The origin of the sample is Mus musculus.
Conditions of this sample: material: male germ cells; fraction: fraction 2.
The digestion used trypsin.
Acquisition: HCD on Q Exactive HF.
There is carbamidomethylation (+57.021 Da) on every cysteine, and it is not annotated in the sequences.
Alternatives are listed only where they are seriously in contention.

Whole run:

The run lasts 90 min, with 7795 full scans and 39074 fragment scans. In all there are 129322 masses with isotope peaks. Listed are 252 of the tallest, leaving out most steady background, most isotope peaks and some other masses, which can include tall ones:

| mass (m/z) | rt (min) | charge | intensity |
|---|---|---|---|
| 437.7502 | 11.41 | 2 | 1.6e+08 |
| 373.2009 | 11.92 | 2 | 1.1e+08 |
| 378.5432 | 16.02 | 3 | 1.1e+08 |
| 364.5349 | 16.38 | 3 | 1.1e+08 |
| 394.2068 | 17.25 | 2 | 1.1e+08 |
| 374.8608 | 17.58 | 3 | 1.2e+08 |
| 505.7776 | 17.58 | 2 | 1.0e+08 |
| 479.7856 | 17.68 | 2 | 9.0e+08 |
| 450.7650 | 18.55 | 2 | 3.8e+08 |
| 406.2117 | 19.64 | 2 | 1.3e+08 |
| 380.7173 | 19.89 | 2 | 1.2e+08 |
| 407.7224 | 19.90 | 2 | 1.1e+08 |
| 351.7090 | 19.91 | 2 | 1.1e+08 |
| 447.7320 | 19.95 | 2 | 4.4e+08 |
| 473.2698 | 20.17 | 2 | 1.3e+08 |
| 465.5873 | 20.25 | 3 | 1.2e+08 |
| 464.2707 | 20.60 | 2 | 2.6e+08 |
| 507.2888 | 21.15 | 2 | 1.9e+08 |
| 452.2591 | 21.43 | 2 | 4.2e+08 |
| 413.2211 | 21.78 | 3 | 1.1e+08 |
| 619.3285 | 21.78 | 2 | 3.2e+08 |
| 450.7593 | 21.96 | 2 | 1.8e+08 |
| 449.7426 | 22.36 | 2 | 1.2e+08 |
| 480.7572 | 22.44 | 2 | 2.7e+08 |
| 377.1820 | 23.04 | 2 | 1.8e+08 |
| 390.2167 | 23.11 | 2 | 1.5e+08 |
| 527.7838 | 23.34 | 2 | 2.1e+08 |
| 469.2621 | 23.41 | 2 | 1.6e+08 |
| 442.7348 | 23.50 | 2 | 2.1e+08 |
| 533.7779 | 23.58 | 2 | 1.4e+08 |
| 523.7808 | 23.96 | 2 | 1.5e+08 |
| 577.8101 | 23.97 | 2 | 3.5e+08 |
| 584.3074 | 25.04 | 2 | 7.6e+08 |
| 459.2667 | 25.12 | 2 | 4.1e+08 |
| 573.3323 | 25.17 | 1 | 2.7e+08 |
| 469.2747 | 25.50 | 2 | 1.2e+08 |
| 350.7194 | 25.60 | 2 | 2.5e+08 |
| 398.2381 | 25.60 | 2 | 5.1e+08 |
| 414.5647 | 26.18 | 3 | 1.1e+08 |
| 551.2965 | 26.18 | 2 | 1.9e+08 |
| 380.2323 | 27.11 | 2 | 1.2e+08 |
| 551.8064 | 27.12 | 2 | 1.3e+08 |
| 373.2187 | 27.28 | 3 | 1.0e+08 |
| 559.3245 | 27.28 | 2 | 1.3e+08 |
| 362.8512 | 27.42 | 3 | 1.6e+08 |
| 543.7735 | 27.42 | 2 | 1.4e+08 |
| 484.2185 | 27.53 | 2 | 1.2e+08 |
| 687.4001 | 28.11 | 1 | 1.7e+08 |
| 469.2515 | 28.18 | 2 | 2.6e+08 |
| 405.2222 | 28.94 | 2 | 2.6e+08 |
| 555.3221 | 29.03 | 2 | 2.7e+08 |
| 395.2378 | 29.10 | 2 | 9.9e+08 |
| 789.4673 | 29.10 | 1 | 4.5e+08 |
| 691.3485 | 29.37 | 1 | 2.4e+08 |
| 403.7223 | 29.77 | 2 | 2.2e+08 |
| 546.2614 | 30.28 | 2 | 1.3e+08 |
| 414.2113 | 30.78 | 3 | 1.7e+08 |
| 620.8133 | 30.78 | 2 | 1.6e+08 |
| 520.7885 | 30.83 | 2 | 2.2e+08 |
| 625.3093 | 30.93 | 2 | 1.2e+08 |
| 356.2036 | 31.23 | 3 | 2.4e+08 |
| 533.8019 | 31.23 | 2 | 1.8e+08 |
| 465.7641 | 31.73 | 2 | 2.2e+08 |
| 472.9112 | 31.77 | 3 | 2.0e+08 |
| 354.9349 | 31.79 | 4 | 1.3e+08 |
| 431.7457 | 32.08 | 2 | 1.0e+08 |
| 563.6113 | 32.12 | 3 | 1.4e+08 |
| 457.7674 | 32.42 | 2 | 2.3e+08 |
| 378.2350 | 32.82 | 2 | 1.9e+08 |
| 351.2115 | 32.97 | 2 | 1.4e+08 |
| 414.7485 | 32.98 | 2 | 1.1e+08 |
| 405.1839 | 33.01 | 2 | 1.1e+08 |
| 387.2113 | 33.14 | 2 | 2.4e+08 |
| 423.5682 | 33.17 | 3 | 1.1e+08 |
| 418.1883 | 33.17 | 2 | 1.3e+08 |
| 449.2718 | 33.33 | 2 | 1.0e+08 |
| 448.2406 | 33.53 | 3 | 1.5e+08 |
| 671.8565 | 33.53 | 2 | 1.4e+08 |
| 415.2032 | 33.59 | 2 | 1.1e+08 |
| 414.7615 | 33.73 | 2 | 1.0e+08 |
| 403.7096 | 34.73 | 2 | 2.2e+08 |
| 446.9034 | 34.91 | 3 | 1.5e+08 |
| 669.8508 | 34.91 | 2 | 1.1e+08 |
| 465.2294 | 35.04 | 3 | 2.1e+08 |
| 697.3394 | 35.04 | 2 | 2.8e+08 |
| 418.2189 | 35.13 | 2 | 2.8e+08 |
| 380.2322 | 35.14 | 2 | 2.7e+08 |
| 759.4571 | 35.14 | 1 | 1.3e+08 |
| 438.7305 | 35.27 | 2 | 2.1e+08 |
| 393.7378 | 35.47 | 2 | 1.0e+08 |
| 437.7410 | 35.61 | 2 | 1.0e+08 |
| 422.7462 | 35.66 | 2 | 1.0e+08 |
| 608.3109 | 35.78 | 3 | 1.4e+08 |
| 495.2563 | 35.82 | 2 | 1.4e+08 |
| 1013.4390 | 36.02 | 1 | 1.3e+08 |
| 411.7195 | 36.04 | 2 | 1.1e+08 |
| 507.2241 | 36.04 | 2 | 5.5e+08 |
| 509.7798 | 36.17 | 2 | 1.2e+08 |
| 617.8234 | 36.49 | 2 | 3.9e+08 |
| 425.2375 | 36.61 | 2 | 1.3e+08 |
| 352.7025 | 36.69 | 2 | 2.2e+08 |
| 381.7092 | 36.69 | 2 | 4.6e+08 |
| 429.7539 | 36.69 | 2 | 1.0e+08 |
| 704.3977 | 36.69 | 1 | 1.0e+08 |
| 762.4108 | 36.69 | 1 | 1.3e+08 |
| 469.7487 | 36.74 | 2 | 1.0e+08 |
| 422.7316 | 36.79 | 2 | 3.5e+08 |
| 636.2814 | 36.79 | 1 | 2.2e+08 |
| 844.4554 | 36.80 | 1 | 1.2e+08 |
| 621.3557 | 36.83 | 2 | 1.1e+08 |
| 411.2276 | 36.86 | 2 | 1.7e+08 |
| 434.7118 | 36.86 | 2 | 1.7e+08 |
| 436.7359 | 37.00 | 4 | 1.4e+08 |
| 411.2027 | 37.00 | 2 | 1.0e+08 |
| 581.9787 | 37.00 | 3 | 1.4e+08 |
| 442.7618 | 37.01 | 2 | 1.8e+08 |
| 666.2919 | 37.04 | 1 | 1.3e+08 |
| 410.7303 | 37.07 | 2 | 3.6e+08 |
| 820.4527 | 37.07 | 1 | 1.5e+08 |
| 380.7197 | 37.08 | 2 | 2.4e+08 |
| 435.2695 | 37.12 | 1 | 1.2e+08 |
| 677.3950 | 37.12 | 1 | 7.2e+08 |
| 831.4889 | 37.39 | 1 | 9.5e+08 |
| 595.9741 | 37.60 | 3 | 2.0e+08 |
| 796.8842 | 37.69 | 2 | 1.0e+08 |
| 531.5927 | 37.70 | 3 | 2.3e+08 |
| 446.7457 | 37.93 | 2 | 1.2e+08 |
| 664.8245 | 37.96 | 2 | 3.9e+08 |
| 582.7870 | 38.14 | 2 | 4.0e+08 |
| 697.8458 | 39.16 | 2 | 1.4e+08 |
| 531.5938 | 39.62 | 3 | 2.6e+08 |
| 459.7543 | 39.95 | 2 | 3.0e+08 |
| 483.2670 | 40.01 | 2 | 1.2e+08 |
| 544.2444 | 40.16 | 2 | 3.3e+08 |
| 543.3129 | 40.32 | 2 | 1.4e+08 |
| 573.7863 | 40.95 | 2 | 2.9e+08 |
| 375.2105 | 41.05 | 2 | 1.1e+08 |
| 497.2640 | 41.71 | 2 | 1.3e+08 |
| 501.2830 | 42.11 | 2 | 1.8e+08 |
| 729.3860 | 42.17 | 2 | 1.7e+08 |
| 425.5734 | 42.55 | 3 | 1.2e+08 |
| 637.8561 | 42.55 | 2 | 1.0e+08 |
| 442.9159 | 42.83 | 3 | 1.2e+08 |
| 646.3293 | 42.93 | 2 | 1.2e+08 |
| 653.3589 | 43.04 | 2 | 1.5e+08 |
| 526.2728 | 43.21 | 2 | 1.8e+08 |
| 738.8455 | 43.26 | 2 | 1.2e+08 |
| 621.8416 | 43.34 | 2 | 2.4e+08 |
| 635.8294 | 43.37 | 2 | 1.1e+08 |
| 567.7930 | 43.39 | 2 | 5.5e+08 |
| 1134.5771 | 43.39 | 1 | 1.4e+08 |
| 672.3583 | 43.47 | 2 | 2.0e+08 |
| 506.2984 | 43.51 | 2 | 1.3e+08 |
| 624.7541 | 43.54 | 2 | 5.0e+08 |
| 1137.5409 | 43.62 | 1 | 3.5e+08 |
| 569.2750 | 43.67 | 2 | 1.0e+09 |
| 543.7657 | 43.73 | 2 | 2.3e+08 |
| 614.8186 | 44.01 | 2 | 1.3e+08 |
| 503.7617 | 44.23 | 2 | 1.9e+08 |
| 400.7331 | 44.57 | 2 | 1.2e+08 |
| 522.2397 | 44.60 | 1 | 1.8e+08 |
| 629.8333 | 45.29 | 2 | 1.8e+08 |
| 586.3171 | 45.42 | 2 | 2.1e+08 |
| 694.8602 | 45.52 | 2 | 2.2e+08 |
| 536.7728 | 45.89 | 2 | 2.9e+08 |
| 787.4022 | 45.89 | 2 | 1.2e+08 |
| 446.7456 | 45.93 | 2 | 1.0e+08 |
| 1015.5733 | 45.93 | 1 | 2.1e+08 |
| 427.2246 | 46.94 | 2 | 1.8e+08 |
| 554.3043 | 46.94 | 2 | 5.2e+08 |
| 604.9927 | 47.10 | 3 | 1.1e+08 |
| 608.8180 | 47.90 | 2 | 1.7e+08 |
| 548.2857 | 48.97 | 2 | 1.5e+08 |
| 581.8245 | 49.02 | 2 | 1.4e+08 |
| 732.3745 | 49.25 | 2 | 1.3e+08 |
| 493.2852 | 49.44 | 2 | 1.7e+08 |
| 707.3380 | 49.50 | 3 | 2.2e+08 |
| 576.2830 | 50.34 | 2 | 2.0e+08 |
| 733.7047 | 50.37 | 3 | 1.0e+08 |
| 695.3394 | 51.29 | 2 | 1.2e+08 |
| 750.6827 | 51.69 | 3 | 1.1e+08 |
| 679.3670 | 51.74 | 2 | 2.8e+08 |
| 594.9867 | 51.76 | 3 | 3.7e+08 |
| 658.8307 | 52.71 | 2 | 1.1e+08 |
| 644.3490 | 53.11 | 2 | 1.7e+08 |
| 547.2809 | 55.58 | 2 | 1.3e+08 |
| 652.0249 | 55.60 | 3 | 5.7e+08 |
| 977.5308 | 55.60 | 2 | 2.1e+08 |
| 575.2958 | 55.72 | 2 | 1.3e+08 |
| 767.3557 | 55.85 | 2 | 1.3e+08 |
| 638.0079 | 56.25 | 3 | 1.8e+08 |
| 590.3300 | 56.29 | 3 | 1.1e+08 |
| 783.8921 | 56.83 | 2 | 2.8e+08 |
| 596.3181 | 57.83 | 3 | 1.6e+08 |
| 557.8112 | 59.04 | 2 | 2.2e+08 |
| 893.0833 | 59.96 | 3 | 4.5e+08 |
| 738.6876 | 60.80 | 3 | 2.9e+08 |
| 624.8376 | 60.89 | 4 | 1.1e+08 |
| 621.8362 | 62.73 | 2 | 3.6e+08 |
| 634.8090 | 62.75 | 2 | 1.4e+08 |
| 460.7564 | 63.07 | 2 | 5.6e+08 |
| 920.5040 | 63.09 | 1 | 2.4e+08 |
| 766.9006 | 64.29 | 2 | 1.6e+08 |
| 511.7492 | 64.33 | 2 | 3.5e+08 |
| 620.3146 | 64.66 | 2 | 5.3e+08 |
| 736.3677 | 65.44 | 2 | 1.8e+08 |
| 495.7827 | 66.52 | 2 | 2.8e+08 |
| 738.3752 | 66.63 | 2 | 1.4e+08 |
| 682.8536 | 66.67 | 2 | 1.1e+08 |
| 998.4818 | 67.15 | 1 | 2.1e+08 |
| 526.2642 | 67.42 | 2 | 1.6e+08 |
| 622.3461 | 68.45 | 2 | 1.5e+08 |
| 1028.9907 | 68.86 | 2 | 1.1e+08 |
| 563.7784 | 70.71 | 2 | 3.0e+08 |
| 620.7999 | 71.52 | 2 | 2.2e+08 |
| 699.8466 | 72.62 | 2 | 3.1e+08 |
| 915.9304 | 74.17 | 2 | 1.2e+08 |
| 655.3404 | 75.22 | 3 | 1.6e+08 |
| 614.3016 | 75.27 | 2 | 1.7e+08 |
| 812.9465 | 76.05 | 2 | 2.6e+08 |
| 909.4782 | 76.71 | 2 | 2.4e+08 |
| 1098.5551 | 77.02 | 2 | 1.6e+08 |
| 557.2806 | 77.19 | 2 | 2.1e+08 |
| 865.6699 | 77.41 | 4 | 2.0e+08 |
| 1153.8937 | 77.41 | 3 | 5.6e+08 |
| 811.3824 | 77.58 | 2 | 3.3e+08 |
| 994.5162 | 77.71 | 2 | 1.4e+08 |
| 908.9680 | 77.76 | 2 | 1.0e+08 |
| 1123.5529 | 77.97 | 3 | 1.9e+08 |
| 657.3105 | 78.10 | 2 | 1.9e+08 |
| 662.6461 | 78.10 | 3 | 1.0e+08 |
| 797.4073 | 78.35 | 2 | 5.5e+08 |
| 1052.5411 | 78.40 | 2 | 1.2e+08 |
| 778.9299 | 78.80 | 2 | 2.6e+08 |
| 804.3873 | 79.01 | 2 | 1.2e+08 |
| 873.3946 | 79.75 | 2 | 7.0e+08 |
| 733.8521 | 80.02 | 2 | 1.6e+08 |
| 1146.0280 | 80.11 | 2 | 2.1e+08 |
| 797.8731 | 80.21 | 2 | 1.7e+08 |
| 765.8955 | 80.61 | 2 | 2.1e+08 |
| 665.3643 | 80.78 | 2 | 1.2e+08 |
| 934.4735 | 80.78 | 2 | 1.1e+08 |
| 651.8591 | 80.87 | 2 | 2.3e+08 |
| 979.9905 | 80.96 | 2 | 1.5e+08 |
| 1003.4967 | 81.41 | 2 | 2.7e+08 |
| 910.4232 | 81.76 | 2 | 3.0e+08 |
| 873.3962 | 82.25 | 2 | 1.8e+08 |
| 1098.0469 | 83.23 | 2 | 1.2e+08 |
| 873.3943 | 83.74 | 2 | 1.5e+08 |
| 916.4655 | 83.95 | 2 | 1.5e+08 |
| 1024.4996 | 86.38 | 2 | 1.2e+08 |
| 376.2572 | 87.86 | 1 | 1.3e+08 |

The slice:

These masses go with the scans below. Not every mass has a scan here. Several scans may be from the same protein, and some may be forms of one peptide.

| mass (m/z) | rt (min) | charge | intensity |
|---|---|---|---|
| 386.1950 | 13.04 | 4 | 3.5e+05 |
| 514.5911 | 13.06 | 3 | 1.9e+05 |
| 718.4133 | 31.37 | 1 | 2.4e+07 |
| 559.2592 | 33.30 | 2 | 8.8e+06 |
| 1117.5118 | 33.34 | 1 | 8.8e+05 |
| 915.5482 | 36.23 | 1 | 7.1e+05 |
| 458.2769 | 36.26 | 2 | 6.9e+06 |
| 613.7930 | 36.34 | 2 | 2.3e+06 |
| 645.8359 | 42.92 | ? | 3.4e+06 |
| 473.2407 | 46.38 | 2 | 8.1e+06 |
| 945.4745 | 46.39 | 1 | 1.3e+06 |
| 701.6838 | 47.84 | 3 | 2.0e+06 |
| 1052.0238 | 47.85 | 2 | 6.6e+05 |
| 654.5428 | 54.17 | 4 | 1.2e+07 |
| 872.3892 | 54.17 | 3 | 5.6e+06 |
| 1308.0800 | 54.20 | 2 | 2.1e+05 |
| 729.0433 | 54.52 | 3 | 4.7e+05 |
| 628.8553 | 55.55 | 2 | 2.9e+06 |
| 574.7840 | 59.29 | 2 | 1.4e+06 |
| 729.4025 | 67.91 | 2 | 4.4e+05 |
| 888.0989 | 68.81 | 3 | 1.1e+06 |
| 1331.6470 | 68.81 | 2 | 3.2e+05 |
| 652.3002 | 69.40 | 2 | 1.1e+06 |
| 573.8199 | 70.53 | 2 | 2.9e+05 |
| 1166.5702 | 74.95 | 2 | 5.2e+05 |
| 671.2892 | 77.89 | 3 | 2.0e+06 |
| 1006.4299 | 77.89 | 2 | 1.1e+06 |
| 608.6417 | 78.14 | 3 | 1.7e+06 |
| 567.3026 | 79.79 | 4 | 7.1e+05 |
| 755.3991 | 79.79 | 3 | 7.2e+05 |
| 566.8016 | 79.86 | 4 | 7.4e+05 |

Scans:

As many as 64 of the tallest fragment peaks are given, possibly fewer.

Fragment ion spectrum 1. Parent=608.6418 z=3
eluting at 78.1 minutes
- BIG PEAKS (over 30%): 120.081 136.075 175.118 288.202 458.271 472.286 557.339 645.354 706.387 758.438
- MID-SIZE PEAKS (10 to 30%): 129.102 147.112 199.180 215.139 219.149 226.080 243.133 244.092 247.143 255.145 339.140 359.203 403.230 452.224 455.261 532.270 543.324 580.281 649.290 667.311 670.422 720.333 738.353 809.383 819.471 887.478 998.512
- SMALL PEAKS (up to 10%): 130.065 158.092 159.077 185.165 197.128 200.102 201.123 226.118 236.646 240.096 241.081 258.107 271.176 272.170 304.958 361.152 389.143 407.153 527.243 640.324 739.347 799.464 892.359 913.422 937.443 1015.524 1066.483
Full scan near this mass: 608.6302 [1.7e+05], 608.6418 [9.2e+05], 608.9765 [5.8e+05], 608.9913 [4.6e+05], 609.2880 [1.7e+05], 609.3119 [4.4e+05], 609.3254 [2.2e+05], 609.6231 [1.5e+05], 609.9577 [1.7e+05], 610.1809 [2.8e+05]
Interpreted peaks: 158.092 -> y(1)-NH3, 175.118 -> y(1), 271.176 -> y(2)-NH3, 288.202 -> y(2), 339.140 -> b(3), 403.230 -> y(3), 452.224 -> b(4), 532.270 -> y(4), 580.281 -> b(5), 645.354 -> y(5), 667.311 -> b(6), 720.333 -> b(7)-H2O, 738.353 -> b(7), 758.438 -> y(6), 809.383 -> b(8), 887.478 -> y(7), 937.443 -> b(9), 998.512 -> y(8)-NH3, 1066.483 -> b(10)
Best match: NSHLQSAAQELLEDLR 99%
Source protein: Heat shock factor 2-binding protein (Hsf2bp, Q9D4G2)
Probably mixed in: TPQEAITDGLEIVVSPR (3+, m/z 608.99): 272.170 -> y(2), 359.203 -> y(3), 458.271 -> y(4), 527.243 -> b(5), 557.339 -> y(5), 640.324 -> b(6), 670.422 -> y(6), 799.464 -> y(7), 913.422 -> b(9)

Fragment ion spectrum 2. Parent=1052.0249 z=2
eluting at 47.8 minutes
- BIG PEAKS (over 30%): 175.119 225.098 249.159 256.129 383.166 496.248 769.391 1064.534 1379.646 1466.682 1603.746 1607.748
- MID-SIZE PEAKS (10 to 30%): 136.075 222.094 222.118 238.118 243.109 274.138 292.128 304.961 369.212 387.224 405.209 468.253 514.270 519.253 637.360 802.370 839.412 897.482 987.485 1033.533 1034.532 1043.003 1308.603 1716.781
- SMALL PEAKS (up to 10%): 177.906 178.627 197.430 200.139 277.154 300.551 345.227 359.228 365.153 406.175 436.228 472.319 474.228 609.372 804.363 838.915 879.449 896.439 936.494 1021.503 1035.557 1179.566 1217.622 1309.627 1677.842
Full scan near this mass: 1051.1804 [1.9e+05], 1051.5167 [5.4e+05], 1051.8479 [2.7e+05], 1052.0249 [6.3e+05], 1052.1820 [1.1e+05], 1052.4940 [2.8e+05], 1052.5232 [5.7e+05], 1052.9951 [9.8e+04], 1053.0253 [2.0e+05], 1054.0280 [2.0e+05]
Interpreted peaks: 136.075 -> imm. Y, 175.119 -> y(1), 256.129 -> b(3)-H2O, 274.138 -> b(3), 345.227 -> y(3), 359.228 -> a(4), 369.212 -> b(4)-H2O, 387.224 -> b(4), 609.372 -> a(6), 637.360 -> b(6), 802.370 -> y(14)²⁺, 936.494 -> y(8), 1021.503 -> b(10)-H2O, 1043.003 -> precursor-H2O²⁺, 1064.534 -> y(9), 1179.566 -> y(10), 1308.603 -> y(11), 1379.646 -> y(12), 1466.682 -> y(13), 1603.746 -> y(14)
Best match: ATTLLHSAEDQNTYNVAVR 99%
Source protein: Superkiller complex protein 3 (Skic3, F8VPK0)

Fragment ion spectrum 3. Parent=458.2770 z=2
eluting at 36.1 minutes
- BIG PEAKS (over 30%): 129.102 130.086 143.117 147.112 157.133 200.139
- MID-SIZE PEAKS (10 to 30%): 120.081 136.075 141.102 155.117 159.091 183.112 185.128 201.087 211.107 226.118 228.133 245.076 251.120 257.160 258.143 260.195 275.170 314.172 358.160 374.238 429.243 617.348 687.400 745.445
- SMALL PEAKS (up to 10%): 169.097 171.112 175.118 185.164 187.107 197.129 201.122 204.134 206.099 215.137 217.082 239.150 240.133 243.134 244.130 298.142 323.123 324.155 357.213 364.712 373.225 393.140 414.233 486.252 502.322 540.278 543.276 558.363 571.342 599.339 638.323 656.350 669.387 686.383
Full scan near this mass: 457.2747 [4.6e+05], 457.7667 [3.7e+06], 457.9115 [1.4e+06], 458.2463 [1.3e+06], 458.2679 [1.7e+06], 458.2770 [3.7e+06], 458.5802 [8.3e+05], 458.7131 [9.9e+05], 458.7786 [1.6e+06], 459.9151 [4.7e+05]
Interpreted peaks: 129.102 -> y(1)-H2O, 130.086 -> y(1)-NH3, 143.117 -> a(2), 147.112 -> y(1), 171.112 -> b(2), 260.195 -> y(2), 357.213 -> int(LKD), 358.160 -> int(DEL), 364.712 -> y(6)-NH3²⁺, 373.225 -> y(6)²⁺, 414.233 -> b(4), 486.252 -> int(LKDE), 502.322 -> y(4), 543.276 -> b(5), 599.339 -> y(5)-H2O, 617.348 -> y(5), 745.445 -> y(6)
Best match: GLKDELLK 99%
Source protein: Switch-associated protein 70 (Swap70, Q6A028)

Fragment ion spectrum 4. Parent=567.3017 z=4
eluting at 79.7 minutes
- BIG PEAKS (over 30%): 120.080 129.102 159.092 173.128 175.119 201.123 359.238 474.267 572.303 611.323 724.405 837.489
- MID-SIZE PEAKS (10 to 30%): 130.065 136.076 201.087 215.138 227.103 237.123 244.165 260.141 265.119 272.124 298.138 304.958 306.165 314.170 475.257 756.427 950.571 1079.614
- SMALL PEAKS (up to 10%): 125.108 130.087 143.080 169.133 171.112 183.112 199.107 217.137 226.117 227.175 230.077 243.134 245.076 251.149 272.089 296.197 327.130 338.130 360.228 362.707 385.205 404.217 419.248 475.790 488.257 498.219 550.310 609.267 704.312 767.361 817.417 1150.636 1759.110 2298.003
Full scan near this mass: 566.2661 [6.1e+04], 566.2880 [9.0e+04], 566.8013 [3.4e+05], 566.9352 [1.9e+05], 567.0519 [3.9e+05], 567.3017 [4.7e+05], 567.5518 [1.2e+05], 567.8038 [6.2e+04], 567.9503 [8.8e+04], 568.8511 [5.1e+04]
Interpreted peaks: 143.080 -> int(AA), 173.128 -> a(2), 175.119 -> y(1), 183.112 -> b(2)-H2O, 199.107 -> int(EP-CO), 201.087 -> int(EA), 201.123 -> b(2), 215.138 -> int(EL-CO), 227.103 -> int(EP), 227.175 -> int(LI), 243.134 -> int(EL), 245.076 -> int(DE), 251.149 -> int(LH), 260.141 -> int(MK), 272.124 -> int(EAA), 296.197 -> b(3)-H2O, 298.138 -> int(PEA), 306.165 -> y(5)²⁺, 314.170 -> int(AEL), 359.238 -> y(3), 362.707 -> y(6)²⁺, 385.205 -> int(AAEL), 419.248 -> y(7)²⁺, 474.267 -> y(4), 475.790 -> y(8)²⁺, 498.219 -> int(PEAAE), 611.323 -> y(5), 724.405 -> y(6), 837.489 -> y(7), 950.571 -> y(8), 1079.614 -> y(9)
Best match: LSIMKDEPEAAELILHDALR as its M+2 isotope 99%
Source protein: Tetratricopeptide repeat protein 19, mitochondrial (Ttc19, Q8CC21)

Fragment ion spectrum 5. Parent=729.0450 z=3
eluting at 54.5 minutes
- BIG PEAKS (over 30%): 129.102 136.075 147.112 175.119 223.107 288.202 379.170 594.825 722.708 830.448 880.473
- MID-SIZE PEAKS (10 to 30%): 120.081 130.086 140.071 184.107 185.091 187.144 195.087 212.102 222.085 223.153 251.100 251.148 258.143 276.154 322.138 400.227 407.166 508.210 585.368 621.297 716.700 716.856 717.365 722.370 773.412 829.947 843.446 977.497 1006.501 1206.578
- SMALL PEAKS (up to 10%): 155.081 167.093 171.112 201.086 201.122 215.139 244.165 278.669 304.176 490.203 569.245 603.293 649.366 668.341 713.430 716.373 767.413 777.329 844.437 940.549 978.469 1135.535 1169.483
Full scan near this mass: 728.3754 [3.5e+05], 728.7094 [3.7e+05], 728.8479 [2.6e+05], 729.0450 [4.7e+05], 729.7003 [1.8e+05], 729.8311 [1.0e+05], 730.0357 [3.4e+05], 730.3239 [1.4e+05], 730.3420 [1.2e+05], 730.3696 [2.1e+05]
Interpreted peaks: 136.075 -> imm. Y, 175.119 -> y(1), 212.102 -> b(2)-H2O, 278.669 -> y(4)²⁺, 400.227 -> y(3), 407.166 -> b(4)-NH3, 508.210 -> b(5)-NH3, 594.825 -> y(9)²⁺, 621.297 -> b(6)-NH3, 668.341 -> y(5)-NH3, 716.856 -> y(11)²⁺, 722.370 -> precursor-H2O³⁺, 722.708 -> precursor-NH3³⁺, 767.413 -> y(6)-NH3, 773.412 -> y(12)²⁺, 829.947 -> y(13)²⁺, 830.448 -> y(13)²⁺ 13C, 880.473 -> y(14)²⁺, 977.497 -> y(16)²⁺, 978.469 -> b(9)-NH3
Best match: QTGHTLLEDYQIVERPQR as its M+2 isotope 99%
Source protein: Spartin (Spart, Q8R1X6)

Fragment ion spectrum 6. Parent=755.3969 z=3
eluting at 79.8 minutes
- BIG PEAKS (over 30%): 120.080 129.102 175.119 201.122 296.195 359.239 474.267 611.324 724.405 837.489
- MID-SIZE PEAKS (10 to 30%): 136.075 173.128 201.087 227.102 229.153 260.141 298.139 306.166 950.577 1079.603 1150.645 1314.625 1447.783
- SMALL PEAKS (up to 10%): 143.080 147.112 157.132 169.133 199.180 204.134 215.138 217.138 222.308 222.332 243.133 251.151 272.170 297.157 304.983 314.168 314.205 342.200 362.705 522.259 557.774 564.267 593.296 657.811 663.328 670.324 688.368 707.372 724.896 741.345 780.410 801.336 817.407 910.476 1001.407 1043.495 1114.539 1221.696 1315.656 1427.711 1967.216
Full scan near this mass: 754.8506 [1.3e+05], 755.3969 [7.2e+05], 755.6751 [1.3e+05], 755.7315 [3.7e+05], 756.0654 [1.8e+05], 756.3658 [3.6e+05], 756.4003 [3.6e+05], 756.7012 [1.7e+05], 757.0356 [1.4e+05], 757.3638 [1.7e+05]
Interpreted peaks: 143.080 -> int(AA), 173.128 -> a(2), 175.119 -> y(1), 201.087 -> int(EA), 201.122 -> b(2), 215.138 -> int(EL-CO), 227.102 -> int(EP), 243.133 -> int(EL), 251.151 -> int(LH), 260.141 -> int(MK), 296.195 -> b(3)-H2O, 297.157 -> y(5)-H2O²⁺, 298.139 -> int(PEA), 306.166 -> y(5)²⁺, 314.168 -> int(AEL), 314.205 -> b(3), 359.239 -> y(3), 362.705 -> y(6)²⁺, 474.267 -> y(4), 522.259 -> b(9)²⁺, 557.774 -> b(10)²⁺, 593.296 -> b(11)²⁺, 611.324 -> y(5), 657.811 -> b(12)²⁺, 688.368 -> b(6), 707.372 -> y(6)-NH3, 724.405 -> y(6), 780.410 -> y(14)-NH3²⁺, 817.407 -> b(7), 837.489 -> y(7), 910.476 -> y(16)²⁺, 950.577 -> y(8), 1043.495 -> b(9), 1079.603 -> y(9), 1114.539 -> b(10), 1150.645 -> y(10), 1221.696 -> y(11), 1314.625 -> b(12), 1427.711 -> b(13), 1447.783 -> y(13)
Best match: LSIMKDEPEAAELILHDALR 99%
Source protein: Tetratricopeptide repeat protein 19, mitochondrial (Ttc19, Q8CC21)

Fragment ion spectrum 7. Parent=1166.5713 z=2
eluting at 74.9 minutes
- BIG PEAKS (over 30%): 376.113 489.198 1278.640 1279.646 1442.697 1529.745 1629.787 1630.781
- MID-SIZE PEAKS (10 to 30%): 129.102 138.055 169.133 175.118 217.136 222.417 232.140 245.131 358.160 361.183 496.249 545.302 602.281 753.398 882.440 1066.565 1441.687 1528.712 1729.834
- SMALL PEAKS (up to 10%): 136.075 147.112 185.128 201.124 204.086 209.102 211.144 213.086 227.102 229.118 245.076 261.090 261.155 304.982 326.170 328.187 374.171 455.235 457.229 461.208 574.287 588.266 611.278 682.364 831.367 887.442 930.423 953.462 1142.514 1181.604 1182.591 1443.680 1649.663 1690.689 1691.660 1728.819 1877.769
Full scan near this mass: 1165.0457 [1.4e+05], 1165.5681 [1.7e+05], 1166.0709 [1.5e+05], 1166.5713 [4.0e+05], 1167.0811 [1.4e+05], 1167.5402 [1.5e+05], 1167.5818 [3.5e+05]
Interpreted peaks: 136.075 -> imm. Y, 175.118 -> y(1), 185.128 -> int(LA), 201.124 -> int(VT), 209.102 -> int(AH), 213.086 -> int(PD), 217.136 -> a(2), 229.118 -> int(DL), 232.140 -> y(2), 245.076 -> int(ED), 245.131 -> b(2), 261.090 -> int(ME), 326.170 -> int(PDL), 328.187 -> int(DLV), 358.160 -> int(EDL), 361.183 -> y(3), 374.171 -> b(3), 376.113 -> int(MED), 457.229 -> int(EDLV), 461.208 -> a(4), 489.198 -> b(4), 545.302 -> y(5), 574.287 -> a(5), 602.281 -> b(5), 682.364 -> y(6), 753.398 -> y(7), 882.440 -> y(8), 953.462 -> y(9), 1066.565 -> y(10), 1181.604 -> y(11), 1278.640 -> y(12), 1279.646 -> y(12) 13C, 1441.687 -> y(13), 1442.697 -> y(13) 13C, 1528.712 -> y(14), 1629.787 -> y(15), 1630.781 -> b(15)-H2O
Best match: IMEDLVTSYPDLAEAHALEGR as its M+2 isotope 99%
Source protein: Superkiller complex protein 3 (Skic3, F8VPK0)

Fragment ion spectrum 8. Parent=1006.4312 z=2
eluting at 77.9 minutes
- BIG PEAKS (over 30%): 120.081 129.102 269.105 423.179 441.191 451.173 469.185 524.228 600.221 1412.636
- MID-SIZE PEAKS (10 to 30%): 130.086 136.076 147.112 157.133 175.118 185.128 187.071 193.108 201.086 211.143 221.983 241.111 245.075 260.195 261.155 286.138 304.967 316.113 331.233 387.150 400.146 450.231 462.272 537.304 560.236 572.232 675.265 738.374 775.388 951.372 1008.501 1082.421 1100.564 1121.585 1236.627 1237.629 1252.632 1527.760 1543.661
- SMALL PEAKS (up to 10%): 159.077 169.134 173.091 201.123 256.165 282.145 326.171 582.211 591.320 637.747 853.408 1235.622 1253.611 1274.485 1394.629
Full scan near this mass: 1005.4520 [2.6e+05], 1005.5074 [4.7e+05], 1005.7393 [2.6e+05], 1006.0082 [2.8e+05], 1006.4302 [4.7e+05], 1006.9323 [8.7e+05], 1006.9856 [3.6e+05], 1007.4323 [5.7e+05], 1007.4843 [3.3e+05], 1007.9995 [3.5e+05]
Interpreted peaks: 120.081 -> imm. F, 129.102 -> y(1)-H2O, 130.086 -> y(1)-NH3, 147.112 -> y(1), 157.133 -> int(AL-CO), 173.091 -> a(2), 185.128 -> int(AL), 201.086 -> b(2), 241.111 -> int(MH-CO), 245.075 -> int(ED), 260.195 -> y(2), 269.105 -> int(MH), 331.233 -> y(3), 400.146 -> int(MHM), 441.191 -> b(8)-H2O²⁺, 451.173 -> b(4)-H2O, 462.272 -> y(4), 469.185 -> b(4), 560.236 -> int(PTTME), 572.232 -> a(5), 582.211 -> b(5)-H2O, 591.320 -> y(5), 600.221 -> b(5), 637.747 -> b(11)²⁺, 675.265 -> int(PTTMED), 738.374 -> y(6), 853.408 -> y(7), 1274.485 -> b(11), 1394.629 -> y(12)-H2O, 1412.636 -> y(12), 1543.661 -> y(13)
Best match: EAMHMPTTMEDFEMALK 99%
Source protein: Katanin p60 ATPase-containing subunit A1 (Katna1, Q9WV86)

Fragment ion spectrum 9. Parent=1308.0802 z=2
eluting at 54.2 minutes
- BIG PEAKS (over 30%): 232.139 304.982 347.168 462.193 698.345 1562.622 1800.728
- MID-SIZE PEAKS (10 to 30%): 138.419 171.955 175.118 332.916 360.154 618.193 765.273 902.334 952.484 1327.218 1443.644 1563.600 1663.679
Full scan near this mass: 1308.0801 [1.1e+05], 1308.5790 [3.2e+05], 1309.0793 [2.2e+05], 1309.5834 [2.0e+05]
Interpreted peaks: 175.118 -> y(1), 232.139 -> y(2), 347.168 -> y(3), 360.154 -> int(PFD), 462.193 -> y(4), 765.273 -> y(7), 902.334 -> y(8), 952.484 -> b(9), 1562.622 -> y(15), 1663.679 -> y(16), 1800.728 -> y(17)
Best match: VPFDAATLHTSTAMAAQHGMDDDGR 90%
Source protein: Gelsolin (GSN, Q3SX14, Bos taurus), a common contaminant

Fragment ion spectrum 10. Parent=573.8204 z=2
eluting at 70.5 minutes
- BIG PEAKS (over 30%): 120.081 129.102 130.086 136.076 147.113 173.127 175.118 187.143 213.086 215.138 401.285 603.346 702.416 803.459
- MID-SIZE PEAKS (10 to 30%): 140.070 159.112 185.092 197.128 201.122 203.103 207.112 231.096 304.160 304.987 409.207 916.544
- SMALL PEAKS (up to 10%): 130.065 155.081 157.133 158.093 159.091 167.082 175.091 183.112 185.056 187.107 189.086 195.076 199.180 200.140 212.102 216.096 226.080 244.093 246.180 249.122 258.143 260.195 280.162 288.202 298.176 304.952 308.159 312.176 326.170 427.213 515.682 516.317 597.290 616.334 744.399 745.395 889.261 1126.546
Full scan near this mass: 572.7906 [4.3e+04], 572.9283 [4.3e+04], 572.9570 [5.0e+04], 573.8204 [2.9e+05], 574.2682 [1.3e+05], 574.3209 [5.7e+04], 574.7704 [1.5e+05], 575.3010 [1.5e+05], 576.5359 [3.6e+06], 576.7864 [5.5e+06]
Interpreted peaks: 158.093 -> y(1)-NH3, 175.118 -> y(1), 203.103 -> a(2), 213.086 -> b(2)-H2O, 231.096 -> b(2), 288.202 -> y(2), 326.170 -> b(3)-H2O, 401.285 -> y(3), 427.213 -> b(4)-H2O, 516.317 -> y(4), 603.346 -> y(5), 702.416 -> y(6), 803.459 -> y(7), 916.544 -> y(8)
Best match: ETITVSDLLR 99%
Source protein: TATA box-binding protein-associated factor RNA polymerase I subunit B (Taf1b, P97358)

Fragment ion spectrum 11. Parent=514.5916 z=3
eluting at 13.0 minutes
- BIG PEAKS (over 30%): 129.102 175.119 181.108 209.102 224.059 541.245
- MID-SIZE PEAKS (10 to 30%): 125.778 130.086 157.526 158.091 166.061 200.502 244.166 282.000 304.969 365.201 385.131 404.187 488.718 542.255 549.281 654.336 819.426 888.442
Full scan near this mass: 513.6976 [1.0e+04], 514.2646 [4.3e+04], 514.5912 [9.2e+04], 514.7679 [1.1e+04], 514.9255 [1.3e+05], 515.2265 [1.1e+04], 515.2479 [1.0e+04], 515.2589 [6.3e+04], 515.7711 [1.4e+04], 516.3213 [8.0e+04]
Interpreted peaks: 158.091 -> y(1)-NH3, 175.119 -> y(1), 181.108 -> a(2), 209.102 -> b(2), 365.201 -> b(3), 404.187 -> y(3), 541.245 -> y(4), 549.281 -> b(5), 654.336 -> y(5), 888.442 -> b(8)
Best match: AHRPSPQNLHNDR 99%
Source protein: Katanin p60 ATPase-containing subunit A1 (Katna1, Q9WV86)

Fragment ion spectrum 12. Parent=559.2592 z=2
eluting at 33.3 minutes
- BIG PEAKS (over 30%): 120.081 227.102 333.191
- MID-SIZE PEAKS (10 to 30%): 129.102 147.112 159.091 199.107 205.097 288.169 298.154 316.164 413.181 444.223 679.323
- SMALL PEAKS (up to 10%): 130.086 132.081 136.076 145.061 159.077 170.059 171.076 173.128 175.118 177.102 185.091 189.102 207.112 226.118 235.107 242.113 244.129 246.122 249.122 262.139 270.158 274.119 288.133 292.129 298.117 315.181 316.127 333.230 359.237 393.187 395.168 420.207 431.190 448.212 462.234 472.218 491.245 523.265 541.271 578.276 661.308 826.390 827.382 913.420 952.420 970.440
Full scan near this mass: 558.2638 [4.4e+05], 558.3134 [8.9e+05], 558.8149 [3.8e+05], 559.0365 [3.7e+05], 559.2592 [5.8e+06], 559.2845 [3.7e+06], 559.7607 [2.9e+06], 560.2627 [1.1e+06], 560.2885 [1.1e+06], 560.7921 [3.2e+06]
Interpreted peaks: 120.081 -> imm. F, 129.102 -> y(1)-H2O, 130.086 -> y(1)-NH3, 147.112 -> y(1), 177.102 -> a(2), 205.097 -> b(2), 244.129 -> y(2)-H2O, 246.122 -> y(5)²⁺, 262.139 -> y(2), 274.119 -> b(3)-H2O, 292.129 -> b(3), 420.207 -> y(4), 448.212 -> y(9)-H2O²⁺, 491.245 -> y(5), 578.276 -> y(6), 661.308 -> y(7)-H2O, 679.323 -> y(7), 826.390 -> y(8), 913.420 -> y(9), 970.440 -> y(10)
Best match: FGSFTSASADK 99%
Source protein: Anaphase-promoting complex subunit 4 (Anapc4, Q91W96)

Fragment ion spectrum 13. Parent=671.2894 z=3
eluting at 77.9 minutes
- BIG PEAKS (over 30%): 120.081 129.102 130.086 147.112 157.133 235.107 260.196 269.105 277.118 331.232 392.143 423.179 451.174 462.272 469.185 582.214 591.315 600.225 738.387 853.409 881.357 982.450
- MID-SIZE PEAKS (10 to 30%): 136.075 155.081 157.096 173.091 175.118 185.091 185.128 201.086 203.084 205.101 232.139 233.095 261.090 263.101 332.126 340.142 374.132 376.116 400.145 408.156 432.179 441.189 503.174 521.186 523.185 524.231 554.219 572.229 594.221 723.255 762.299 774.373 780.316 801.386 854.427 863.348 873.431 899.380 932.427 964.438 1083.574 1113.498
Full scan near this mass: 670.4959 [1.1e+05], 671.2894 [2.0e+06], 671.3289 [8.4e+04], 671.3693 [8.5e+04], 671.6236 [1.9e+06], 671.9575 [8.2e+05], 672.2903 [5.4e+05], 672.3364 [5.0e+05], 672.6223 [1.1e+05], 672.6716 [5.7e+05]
Same neutral mass as scan 8, in a different charge state and at about the same time. Recurring here: that scan's b(5), y(1), y(2), y(3), y(4), y(5), y(6) and y(7).
Interpreted peaks: 120.081 -> imm. F, 129.102 -> y(1)-H2O, 130.086 -> y(1)-NH3, 147.112 -> y(1), 157.133 -> int(AL-CO), 173.091 -> a(2), 185.128 -> int(AL), 201.086 -> b(2), 203.084 -> int(AM), 205.101 -> int(TM-CO), 233.095 -> int(TM), 235.107 -> int(DF-CO), 260.196 -> y(2), 261.090 -> int(ME), 263.101 -> int(DF), 269.105 -> int(MH), 277.118 -> int(FE), 331.232 -> y(3), 332.126 -> b(3), 340.142 -> int(AMH), 374.132 -> int(EDF-H2O), 376.116 -> int(MED), 392.143 -> int(EDF), 400.145 -> int(MHM), 408.156 -> int(FEM), 441.189 -> a(4), 451.174 -> b(4)-H2O, 462.272 -> y(4), 469.185 -> b(4), 521.186 -> int(EDFE), 523.185 -> int(MEDF), 572.229 -> a(5), 582.214 -> b(5)-H2O, 591.315 -> y(5), 600.225 -> b(5), 738.387 -> y(6), 780.316 -> b(7)-H2O, 853.409 -> y(7), 881.357 -> b(8)-H2O, 899.380 -> b(8), 964.438 -> y(8)-H2O, 982.450 -> y(8), 1113.498 -> y(9)
Best match: EAMHMPTTMEDFEMALK 99%
Source protein: Katanin p60 ATPase-containing subunit A1 (Katna1, Q9WV86)

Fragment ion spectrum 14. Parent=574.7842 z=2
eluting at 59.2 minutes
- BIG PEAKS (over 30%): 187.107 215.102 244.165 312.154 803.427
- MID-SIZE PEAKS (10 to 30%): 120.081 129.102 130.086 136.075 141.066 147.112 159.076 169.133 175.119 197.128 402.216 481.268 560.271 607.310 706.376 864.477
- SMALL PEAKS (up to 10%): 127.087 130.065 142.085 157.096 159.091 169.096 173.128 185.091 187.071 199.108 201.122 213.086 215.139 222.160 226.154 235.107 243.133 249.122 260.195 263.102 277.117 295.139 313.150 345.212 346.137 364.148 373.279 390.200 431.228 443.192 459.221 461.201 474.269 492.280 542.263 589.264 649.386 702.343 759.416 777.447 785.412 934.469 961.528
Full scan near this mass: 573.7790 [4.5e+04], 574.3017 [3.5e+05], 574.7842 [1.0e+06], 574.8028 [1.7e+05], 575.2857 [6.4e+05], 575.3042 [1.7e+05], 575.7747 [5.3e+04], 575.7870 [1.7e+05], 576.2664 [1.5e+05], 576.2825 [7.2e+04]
Interpreted peaks: 120.081 -> imm. F, 129.102 -> y(1)-H2O, 130.086 -> y(1)-NH3, 147.112 -> y(1), 169.133 -> int(PV-CO), 187.107 -> a(2), 197.128 -> int(PV), 199.108 -> int(TP), 215.102 -> b(2), 226.154 -> y(2)-H2O, 235.107 -> int(DF-CO), 244.165 -> y(2), 249.122 -> int(FT), 263.102 -> int(DF), 312.154 -> int(PVD), 345.212 -> y(3), 346.137 -> int(DFT-H2O), 364.148 -> int(DFT), 402.216 -> y(7)²⁺, 443.192 -> b(4), 459.221 -> y(8)-NH3²⁺, 461.201 -> int(DFTP), 474.269 -> y(4)-H2O, 492.280 -> y(4), 542.263 -> b(5), 560.271 -> int(PVDFT), 607.310 -> y(5), 706.376 -> y(6), 785.412 -> y(7)-H2O, 803.427 -> y(7), 934.469 -> y(8)
Best match: DVMPVDFTPK 99%
Source protein: G patch domain-containing protein 1 (Gpatch1, Q9DBM1)

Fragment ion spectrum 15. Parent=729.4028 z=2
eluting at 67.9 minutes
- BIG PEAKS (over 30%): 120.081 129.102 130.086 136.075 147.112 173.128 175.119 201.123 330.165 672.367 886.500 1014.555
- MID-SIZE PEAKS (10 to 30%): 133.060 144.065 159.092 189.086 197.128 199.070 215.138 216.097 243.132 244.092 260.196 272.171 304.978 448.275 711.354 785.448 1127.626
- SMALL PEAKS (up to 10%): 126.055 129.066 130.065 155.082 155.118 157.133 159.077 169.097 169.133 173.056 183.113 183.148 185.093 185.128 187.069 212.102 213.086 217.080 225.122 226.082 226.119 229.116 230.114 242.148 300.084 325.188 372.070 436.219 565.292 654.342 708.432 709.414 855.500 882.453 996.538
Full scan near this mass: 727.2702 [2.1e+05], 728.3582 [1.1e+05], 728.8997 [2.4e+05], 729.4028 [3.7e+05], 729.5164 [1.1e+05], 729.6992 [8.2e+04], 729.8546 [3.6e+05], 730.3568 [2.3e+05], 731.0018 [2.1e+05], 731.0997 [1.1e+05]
Interpreted peaks: 157.133 -> int(AL-CO), 173.128 -> a(2), 175.119 -> y(1), 183.113 -> b(2)-H2O, 185.128 -> int(AL), 197.128 -> int(TL-H2O), 201.123 -> b(2), 212.102 -> int(QT-H2O), 215.138 -> int(TL), 225.122 -> int(LE-H2O), 229.116 -> int(LD), 230.114 -> int(QT), 242.148 -> int(IQ), 243.132 -> int(LE), 330.165 -> b(3), 654.342 -> b(6)-H2O, 672.367 -> b(6), 785.448 -> b(7), 886.500 -> y(8), 996.538 -> y(9)-H2O, 1014.555 -> y(9), 1127.626 -> y(10)
Best match: SLEIQTLPTALDR as its M+1 isotope 99%
Source protein: Chromodomain-helicase-DNA-binding protein 5 (Chd5, A2A8L1)

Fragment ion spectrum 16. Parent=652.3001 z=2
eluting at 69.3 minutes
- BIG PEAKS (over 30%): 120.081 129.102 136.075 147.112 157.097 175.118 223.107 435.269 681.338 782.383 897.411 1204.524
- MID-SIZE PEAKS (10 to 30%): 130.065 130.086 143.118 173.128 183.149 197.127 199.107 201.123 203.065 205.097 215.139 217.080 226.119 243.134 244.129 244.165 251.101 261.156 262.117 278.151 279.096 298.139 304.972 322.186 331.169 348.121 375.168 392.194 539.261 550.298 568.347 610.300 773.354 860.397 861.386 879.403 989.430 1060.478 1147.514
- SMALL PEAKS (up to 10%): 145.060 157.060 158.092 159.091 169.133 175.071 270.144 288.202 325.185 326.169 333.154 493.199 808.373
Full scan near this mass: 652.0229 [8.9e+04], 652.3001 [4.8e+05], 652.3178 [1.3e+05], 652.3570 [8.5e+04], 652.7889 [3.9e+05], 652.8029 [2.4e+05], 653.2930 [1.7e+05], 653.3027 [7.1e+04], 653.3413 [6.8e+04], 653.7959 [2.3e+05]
Interpreted peaks: 120.081 -> imm. F, 129.102 -> a(2), 136.075 -> imm. Y, 145.060 -> int(GS), 157.097 -> b(2), 158.092 -> y(1)-NH3, 175.118 -> y(1), 217.080 -> int(DT), 223.107 -> int(SY-CO), 226.119 -> b(3)-H2O, 244.129 -> b(3), 251.101 -> int(SY), 279.096 -> int(YD), 322.186 -> y(2), 348.121 -> int(DTM), 435.269 -> y(3), 550.298 -> y(4), 681.338 -> y(5), 782.383 -> y(6), 879.403 -> y(7)-H2O, 897.411 -> y(7), 1060.478 -> y(8), 1147.514 -> y(9), 1204.524 -> y(10)
Best match: VGSYDTMDLFR 99%
Source protein: Superkiller complex protein 3 (Skic3, F8VPK0)

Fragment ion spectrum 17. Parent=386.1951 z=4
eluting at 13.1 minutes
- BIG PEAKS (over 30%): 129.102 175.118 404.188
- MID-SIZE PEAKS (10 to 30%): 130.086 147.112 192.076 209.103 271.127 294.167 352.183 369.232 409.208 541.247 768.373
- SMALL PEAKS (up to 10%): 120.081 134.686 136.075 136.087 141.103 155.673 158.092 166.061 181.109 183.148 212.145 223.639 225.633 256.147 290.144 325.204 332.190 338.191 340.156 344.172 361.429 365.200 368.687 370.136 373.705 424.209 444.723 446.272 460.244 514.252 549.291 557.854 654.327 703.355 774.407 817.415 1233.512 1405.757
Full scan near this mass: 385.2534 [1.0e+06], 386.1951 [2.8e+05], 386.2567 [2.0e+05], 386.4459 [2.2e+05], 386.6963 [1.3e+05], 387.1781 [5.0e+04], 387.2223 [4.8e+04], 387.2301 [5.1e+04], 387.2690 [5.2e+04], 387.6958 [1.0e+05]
The same neutral mass as scan 11, at another charge and at about the same time. Shared peaks include that scan's b(2), b(3), b(5), y(1), y(3), y(4) and y(5).
Interpreted peaks: 158.092 -> y(1)-NH3, 175.118 -> y(1), 181.109 -> a(2), 209.103 -> b(2), 271.127 -> y(4)²⁺, 290.144 -> y(2), 294.167 -> int(HR), 365.200 -> b(3), 404.188 -> y(3), 444.723 -> b(8)²⁺, 541.247 -> y(4), 549.291 -> b(5), 654.327 -> y(5), 768.373 -> y(6), 774.407 -> b(7)
Best match: AHRPSPQNLHNDR 99%
Source protein: Katanin p60 ATPase-containing subunit A1 (Katna1, Q9WV86)

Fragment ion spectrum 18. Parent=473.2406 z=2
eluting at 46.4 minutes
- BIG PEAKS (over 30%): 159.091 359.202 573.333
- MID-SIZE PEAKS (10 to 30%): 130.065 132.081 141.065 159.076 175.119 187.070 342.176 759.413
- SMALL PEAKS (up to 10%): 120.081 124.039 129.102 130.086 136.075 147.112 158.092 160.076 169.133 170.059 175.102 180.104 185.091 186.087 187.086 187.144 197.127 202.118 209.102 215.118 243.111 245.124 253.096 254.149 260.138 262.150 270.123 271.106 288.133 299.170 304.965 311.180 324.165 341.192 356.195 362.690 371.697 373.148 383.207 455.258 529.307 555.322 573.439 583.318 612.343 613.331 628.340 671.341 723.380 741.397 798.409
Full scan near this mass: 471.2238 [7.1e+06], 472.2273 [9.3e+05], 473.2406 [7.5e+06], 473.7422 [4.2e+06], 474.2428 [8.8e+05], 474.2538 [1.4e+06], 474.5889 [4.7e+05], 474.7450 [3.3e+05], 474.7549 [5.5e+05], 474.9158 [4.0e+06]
Interpreted peaks: 158.092 -> y(1)-NH3, 159.076 -> a(2), 159.091 -> imm. W, 175.119 -> y(1), 185.091 -> int(PS), 187.070 -> b(2), 245.124 -> y(2)-NH3, 260.138 -> int(WT-CO), 262.150 -> y(2), 270.123 -> int(WT-H2O), 288.133 -> int(WT), 341.192 -> y(3)-H2O, 342.176 -> y(3)-NH3, 359.202 -> y(3), 371.697 -> y(6)-NH3²⁺, 373.148 -> b(3), 455.258 -> y(4)-NH3, 555.322 -> y(5)-H2O, 573.333 -> y(5), 741.397 -> y(6)-H2O, 759.413 -> y(6)
Best match: GEWTLPSR 99%
Source protein: Palmitoyl-protein thioesterase ABHD10, mitochondrial (Abhd10, Q6PE15)

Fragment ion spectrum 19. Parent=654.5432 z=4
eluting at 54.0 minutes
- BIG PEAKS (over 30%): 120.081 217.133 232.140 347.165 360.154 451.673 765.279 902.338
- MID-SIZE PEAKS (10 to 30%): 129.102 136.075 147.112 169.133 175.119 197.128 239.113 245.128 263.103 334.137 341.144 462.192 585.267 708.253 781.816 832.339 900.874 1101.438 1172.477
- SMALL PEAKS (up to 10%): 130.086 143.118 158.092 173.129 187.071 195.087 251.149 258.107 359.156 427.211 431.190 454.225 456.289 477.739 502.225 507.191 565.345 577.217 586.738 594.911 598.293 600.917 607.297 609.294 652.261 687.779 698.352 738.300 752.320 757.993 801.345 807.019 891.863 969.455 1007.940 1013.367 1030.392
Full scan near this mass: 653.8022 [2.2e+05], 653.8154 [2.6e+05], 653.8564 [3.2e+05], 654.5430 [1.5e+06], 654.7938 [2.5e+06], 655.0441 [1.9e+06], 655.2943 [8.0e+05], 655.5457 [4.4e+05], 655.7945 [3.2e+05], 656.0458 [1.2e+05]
The same neutral mass as scan 9, in a different charge state and at about the same time. Shared peaks include scan 9's y(1), y(2), y(3), y(4), y(7) and y(8).
Interpreted peaks: 120.081 -> imm. F, 158.092 -> y(1)-NH3, 169.133 -> a(2), 175.119 -> y(1), 187.071 -> int(DA), 195.087 -> int(HG), 197.128 -> b(2), 217.133 -> int(PF-CO), 232.140 -> y(2), 239.113 -> int(HT), 245.128 -> int(PF), 251.149 -> int(LH), 258.107 -> int(DAA), 263.103 -> int(FD), 334.137 -> int(FDA), 347.165 -> y(3), 359.156 -> int(DAAT), 360.154 -> int(PFD), 431.190 -> int(PFDA), 451.673 -> y(8)²⁺, 462.192 -> y(4), 502.225 -> int(PFDAA), 507.191 -> y(9)-NH3²⁺, 577.217 -> y(5), 586.738 -> y(11)²⁺, 600.917 -> y(17)³⁺, 652.261 -> y(12)²⁺, 687.779 -> y(13)²⁺, 708.253 -> y(6), 738.300 -> y(14)²⁺, 757.993 -> y(22)³⁺, 765.279 -> y(7), 781.816 -> y(15)²⁺, 807.019 -> y(23)³⁺, 832.339 -> y(16)²⁺, 891.863 -> y(17)-H2O²⁺, 900.874 -> y(17)²⁺, 902.338 -> y(8), 1007.940 -> y(19)²⁺, 1013.367 -> y(9)-NH3, 1030.392 -> y(9), 1101.438 -> y(10), 1172.477 -> y(11)
Best match: VPFDAATLHTSTAMAAQHGMDDDGR 99%
Source protein: Gelsolin (GSN, Q3SX14, Bos taurus), a common contaminant

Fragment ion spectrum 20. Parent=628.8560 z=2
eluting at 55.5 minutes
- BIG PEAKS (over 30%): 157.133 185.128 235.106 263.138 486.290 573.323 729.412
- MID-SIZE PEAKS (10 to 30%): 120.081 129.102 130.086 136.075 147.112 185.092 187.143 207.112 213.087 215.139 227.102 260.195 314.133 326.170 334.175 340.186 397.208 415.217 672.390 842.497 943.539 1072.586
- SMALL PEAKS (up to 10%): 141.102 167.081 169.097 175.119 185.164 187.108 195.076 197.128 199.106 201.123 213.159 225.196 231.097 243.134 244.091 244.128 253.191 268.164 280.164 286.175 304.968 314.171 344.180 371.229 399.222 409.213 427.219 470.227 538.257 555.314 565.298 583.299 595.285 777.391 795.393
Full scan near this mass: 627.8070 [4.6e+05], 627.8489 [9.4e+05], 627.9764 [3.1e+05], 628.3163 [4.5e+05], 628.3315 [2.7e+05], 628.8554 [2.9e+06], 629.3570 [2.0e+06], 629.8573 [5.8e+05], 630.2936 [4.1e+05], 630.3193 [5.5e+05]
Interpreted peaks: 129.102 -> y(1)-H2O, 130.086 -> y(1)-NH3, 147.112 -> y(1), 157.133 -> a(2), 167.081 -> int(SP-H2O), 169.097 -> int(VS-H2O), 185.092 -> int(SP), 185.128 -> b(2), 187.108 -> int(VS), 187.143 -> int(TL-CO), 197.128 -> int(TL-H2O), 199.106 -> int(PE-CO), 213.087 -> int(ET-H2O), 215.139 -> int(TL), 227.102 -> int(PE), 231.097 -> int(ET), 243.134 -> int(LE), 244.128 -> int(GVS), 260.195 -> y(2), 286.175 -> a(3), 314.133 -> int(SPE), 314.171 -> b(3), 326.170 -> int(LET-H2O), 340.186 -> int(PEL), 344.180 -> int(LET), 371.229 -> y(3)-H2O, 397.208 -> b(4)-H2O, 415.217 -> b(4), 427.219 -> int(SPEL), 486.290 -> y(4), 555.314 -> y(5)-H2O, 573.323 -> y(5), 672.390 -> y(6), 729.412 -> y(7), 842.497 -> y(8), 943.539 -> y(9), 1072.586 -> y(10)
Best match: ALETLGVSPELK 99%
Source protein: TATA box-binding protein-associated factor RNA polymerase I subunit B (Taf1b, P97358)

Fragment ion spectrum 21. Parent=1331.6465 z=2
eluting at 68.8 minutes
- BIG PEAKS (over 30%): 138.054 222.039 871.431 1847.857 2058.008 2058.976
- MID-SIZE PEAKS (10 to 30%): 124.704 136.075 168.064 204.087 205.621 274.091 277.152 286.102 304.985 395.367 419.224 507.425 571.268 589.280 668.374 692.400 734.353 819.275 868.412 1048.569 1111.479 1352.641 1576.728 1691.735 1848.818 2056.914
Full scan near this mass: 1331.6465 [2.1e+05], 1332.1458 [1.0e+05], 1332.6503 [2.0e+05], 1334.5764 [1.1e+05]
Interpreted peaks: 419.224 -> y(4), 571.268 -> b(6)-H2O, 589.280 -> b(6), 868.412 -> y(9), 1352.641 -> y(13), 1576.728 -> y(15), 1691.735 -> y(16), 1847.857 -> y(18)
Best match: TSESLALIGVDHSLQQDGSSAFGSQK 90%
Source protein: Cyclin-T1 (Ccnt1, Q9QWV9)

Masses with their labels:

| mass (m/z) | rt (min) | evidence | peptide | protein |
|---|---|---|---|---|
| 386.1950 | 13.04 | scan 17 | AHRPSPQNLHNDR | Katna1 |
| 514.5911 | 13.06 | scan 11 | AHRPSPQNLHNDR | Katna1 |
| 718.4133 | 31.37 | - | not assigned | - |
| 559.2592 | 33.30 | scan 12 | FGSFTSASADK | Anapc4 |
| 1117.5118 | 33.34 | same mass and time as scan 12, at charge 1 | FGSFTSASADK | Anapc4 |
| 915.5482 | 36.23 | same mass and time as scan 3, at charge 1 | GLKDELLK | Swap70 |
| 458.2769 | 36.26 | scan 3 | GLKDELLK | Swap70 |
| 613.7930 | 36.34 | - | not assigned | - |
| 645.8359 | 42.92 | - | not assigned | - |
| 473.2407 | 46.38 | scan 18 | GEWTLPSR | Abhd10 |
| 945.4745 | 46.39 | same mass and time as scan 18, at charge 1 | GEWTLPSR | Abhd10 |
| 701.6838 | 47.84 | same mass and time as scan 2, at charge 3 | ATTLLHSAEDQNTYNVAVR | Skic3 |
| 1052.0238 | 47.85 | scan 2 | ATTLLHSAEDQNTYNVAVR | Skic3 |
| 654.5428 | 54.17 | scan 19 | VPFDAATLHTSTAMAAQHGMDDDGR | GSN of Bos taurus, a contaminant |
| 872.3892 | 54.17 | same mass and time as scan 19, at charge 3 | VPFDAATLHTSTAMAAQHGMDDDGR | GSN of Bos taurus, a contaminant |
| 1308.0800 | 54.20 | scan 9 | VPFDAATLHTSTAMAAQHGMDDDGR | GSN of Bos taurus, a contaminant |
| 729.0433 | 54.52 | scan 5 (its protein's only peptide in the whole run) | QTGHTLLEDYQIVERPQR as its M+2 isotope | Spart (rests on one peptide) |
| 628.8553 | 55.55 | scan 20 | ALETLGVSPELK | Taf1b |
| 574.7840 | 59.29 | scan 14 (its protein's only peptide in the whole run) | DVMPVDFTPK | Gpatch1 (rests on one peptide) |
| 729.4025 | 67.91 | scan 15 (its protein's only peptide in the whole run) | SLEIQTLPTALDR as its M+1 isotope | Chd5 (rests on one peptide) |
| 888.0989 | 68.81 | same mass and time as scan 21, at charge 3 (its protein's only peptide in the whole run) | TSESLALIGVDHSLQQDGSSAFGSQK | Ccnt1 (rests on one peptide) |
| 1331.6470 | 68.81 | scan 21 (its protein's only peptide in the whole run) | TSESLALIGVDHSLQQDGSSAFGSQK | Ccnt1 (rests on one peptide) |
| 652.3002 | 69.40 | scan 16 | VGSYDTMDLFR | Skic3 |
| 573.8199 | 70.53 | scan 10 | ETITVSDLLR | Taf1b |
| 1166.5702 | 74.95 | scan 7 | IMEDLVTSYPDLAEAHALEGR as its M+2 isotope | Skic3 |
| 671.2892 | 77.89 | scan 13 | EAMHMPTTMEDFEMALK | Katna1 |
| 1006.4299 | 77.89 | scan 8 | EAMHMPTTMEDFEMALK | Katna1 |
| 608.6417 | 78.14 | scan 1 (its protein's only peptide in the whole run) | NSHLQSAAQELLEDLR | Hsf2bp (rests on one peptide) |
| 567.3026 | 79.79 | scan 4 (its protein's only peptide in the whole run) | LSIMKDEPEAAELILHDALR as its M+2 isotope | Ttc19 (rests on one peptide) |
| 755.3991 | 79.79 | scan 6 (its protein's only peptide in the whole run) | LSIMKDEPEAAELILHDALR | Ttc19 (rests on one peptide) |
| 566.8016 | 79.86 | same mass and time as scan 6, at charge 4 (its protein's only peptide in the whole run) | LSIMKDEPEAAELILHDALR | Ttc19 (rests on one peptide) |

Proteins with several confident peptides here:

- Scans 2, 7 and 16: 3 peptides of Superkiller complex protein 3 (Skic3, F8VPK0). These scans cover residues 408-428, 908-918 and 1006-1024 of its 1563 residues.
- Scans 8, 11, 13 and 17: 2 peptides of Katanin p60 ATPase-containing subunit A1 (Katna1, Q9WV86). These scans cover residues 136-148 and 451-467 of its 491 residues.
- Scans 10 and 20: 2 peptides of TATA box-binding protein-associated factor RNA polymerase I subunit B (Taf1b, P97358). These scans cover residues 90-101 and 225-234 of its 586 residues.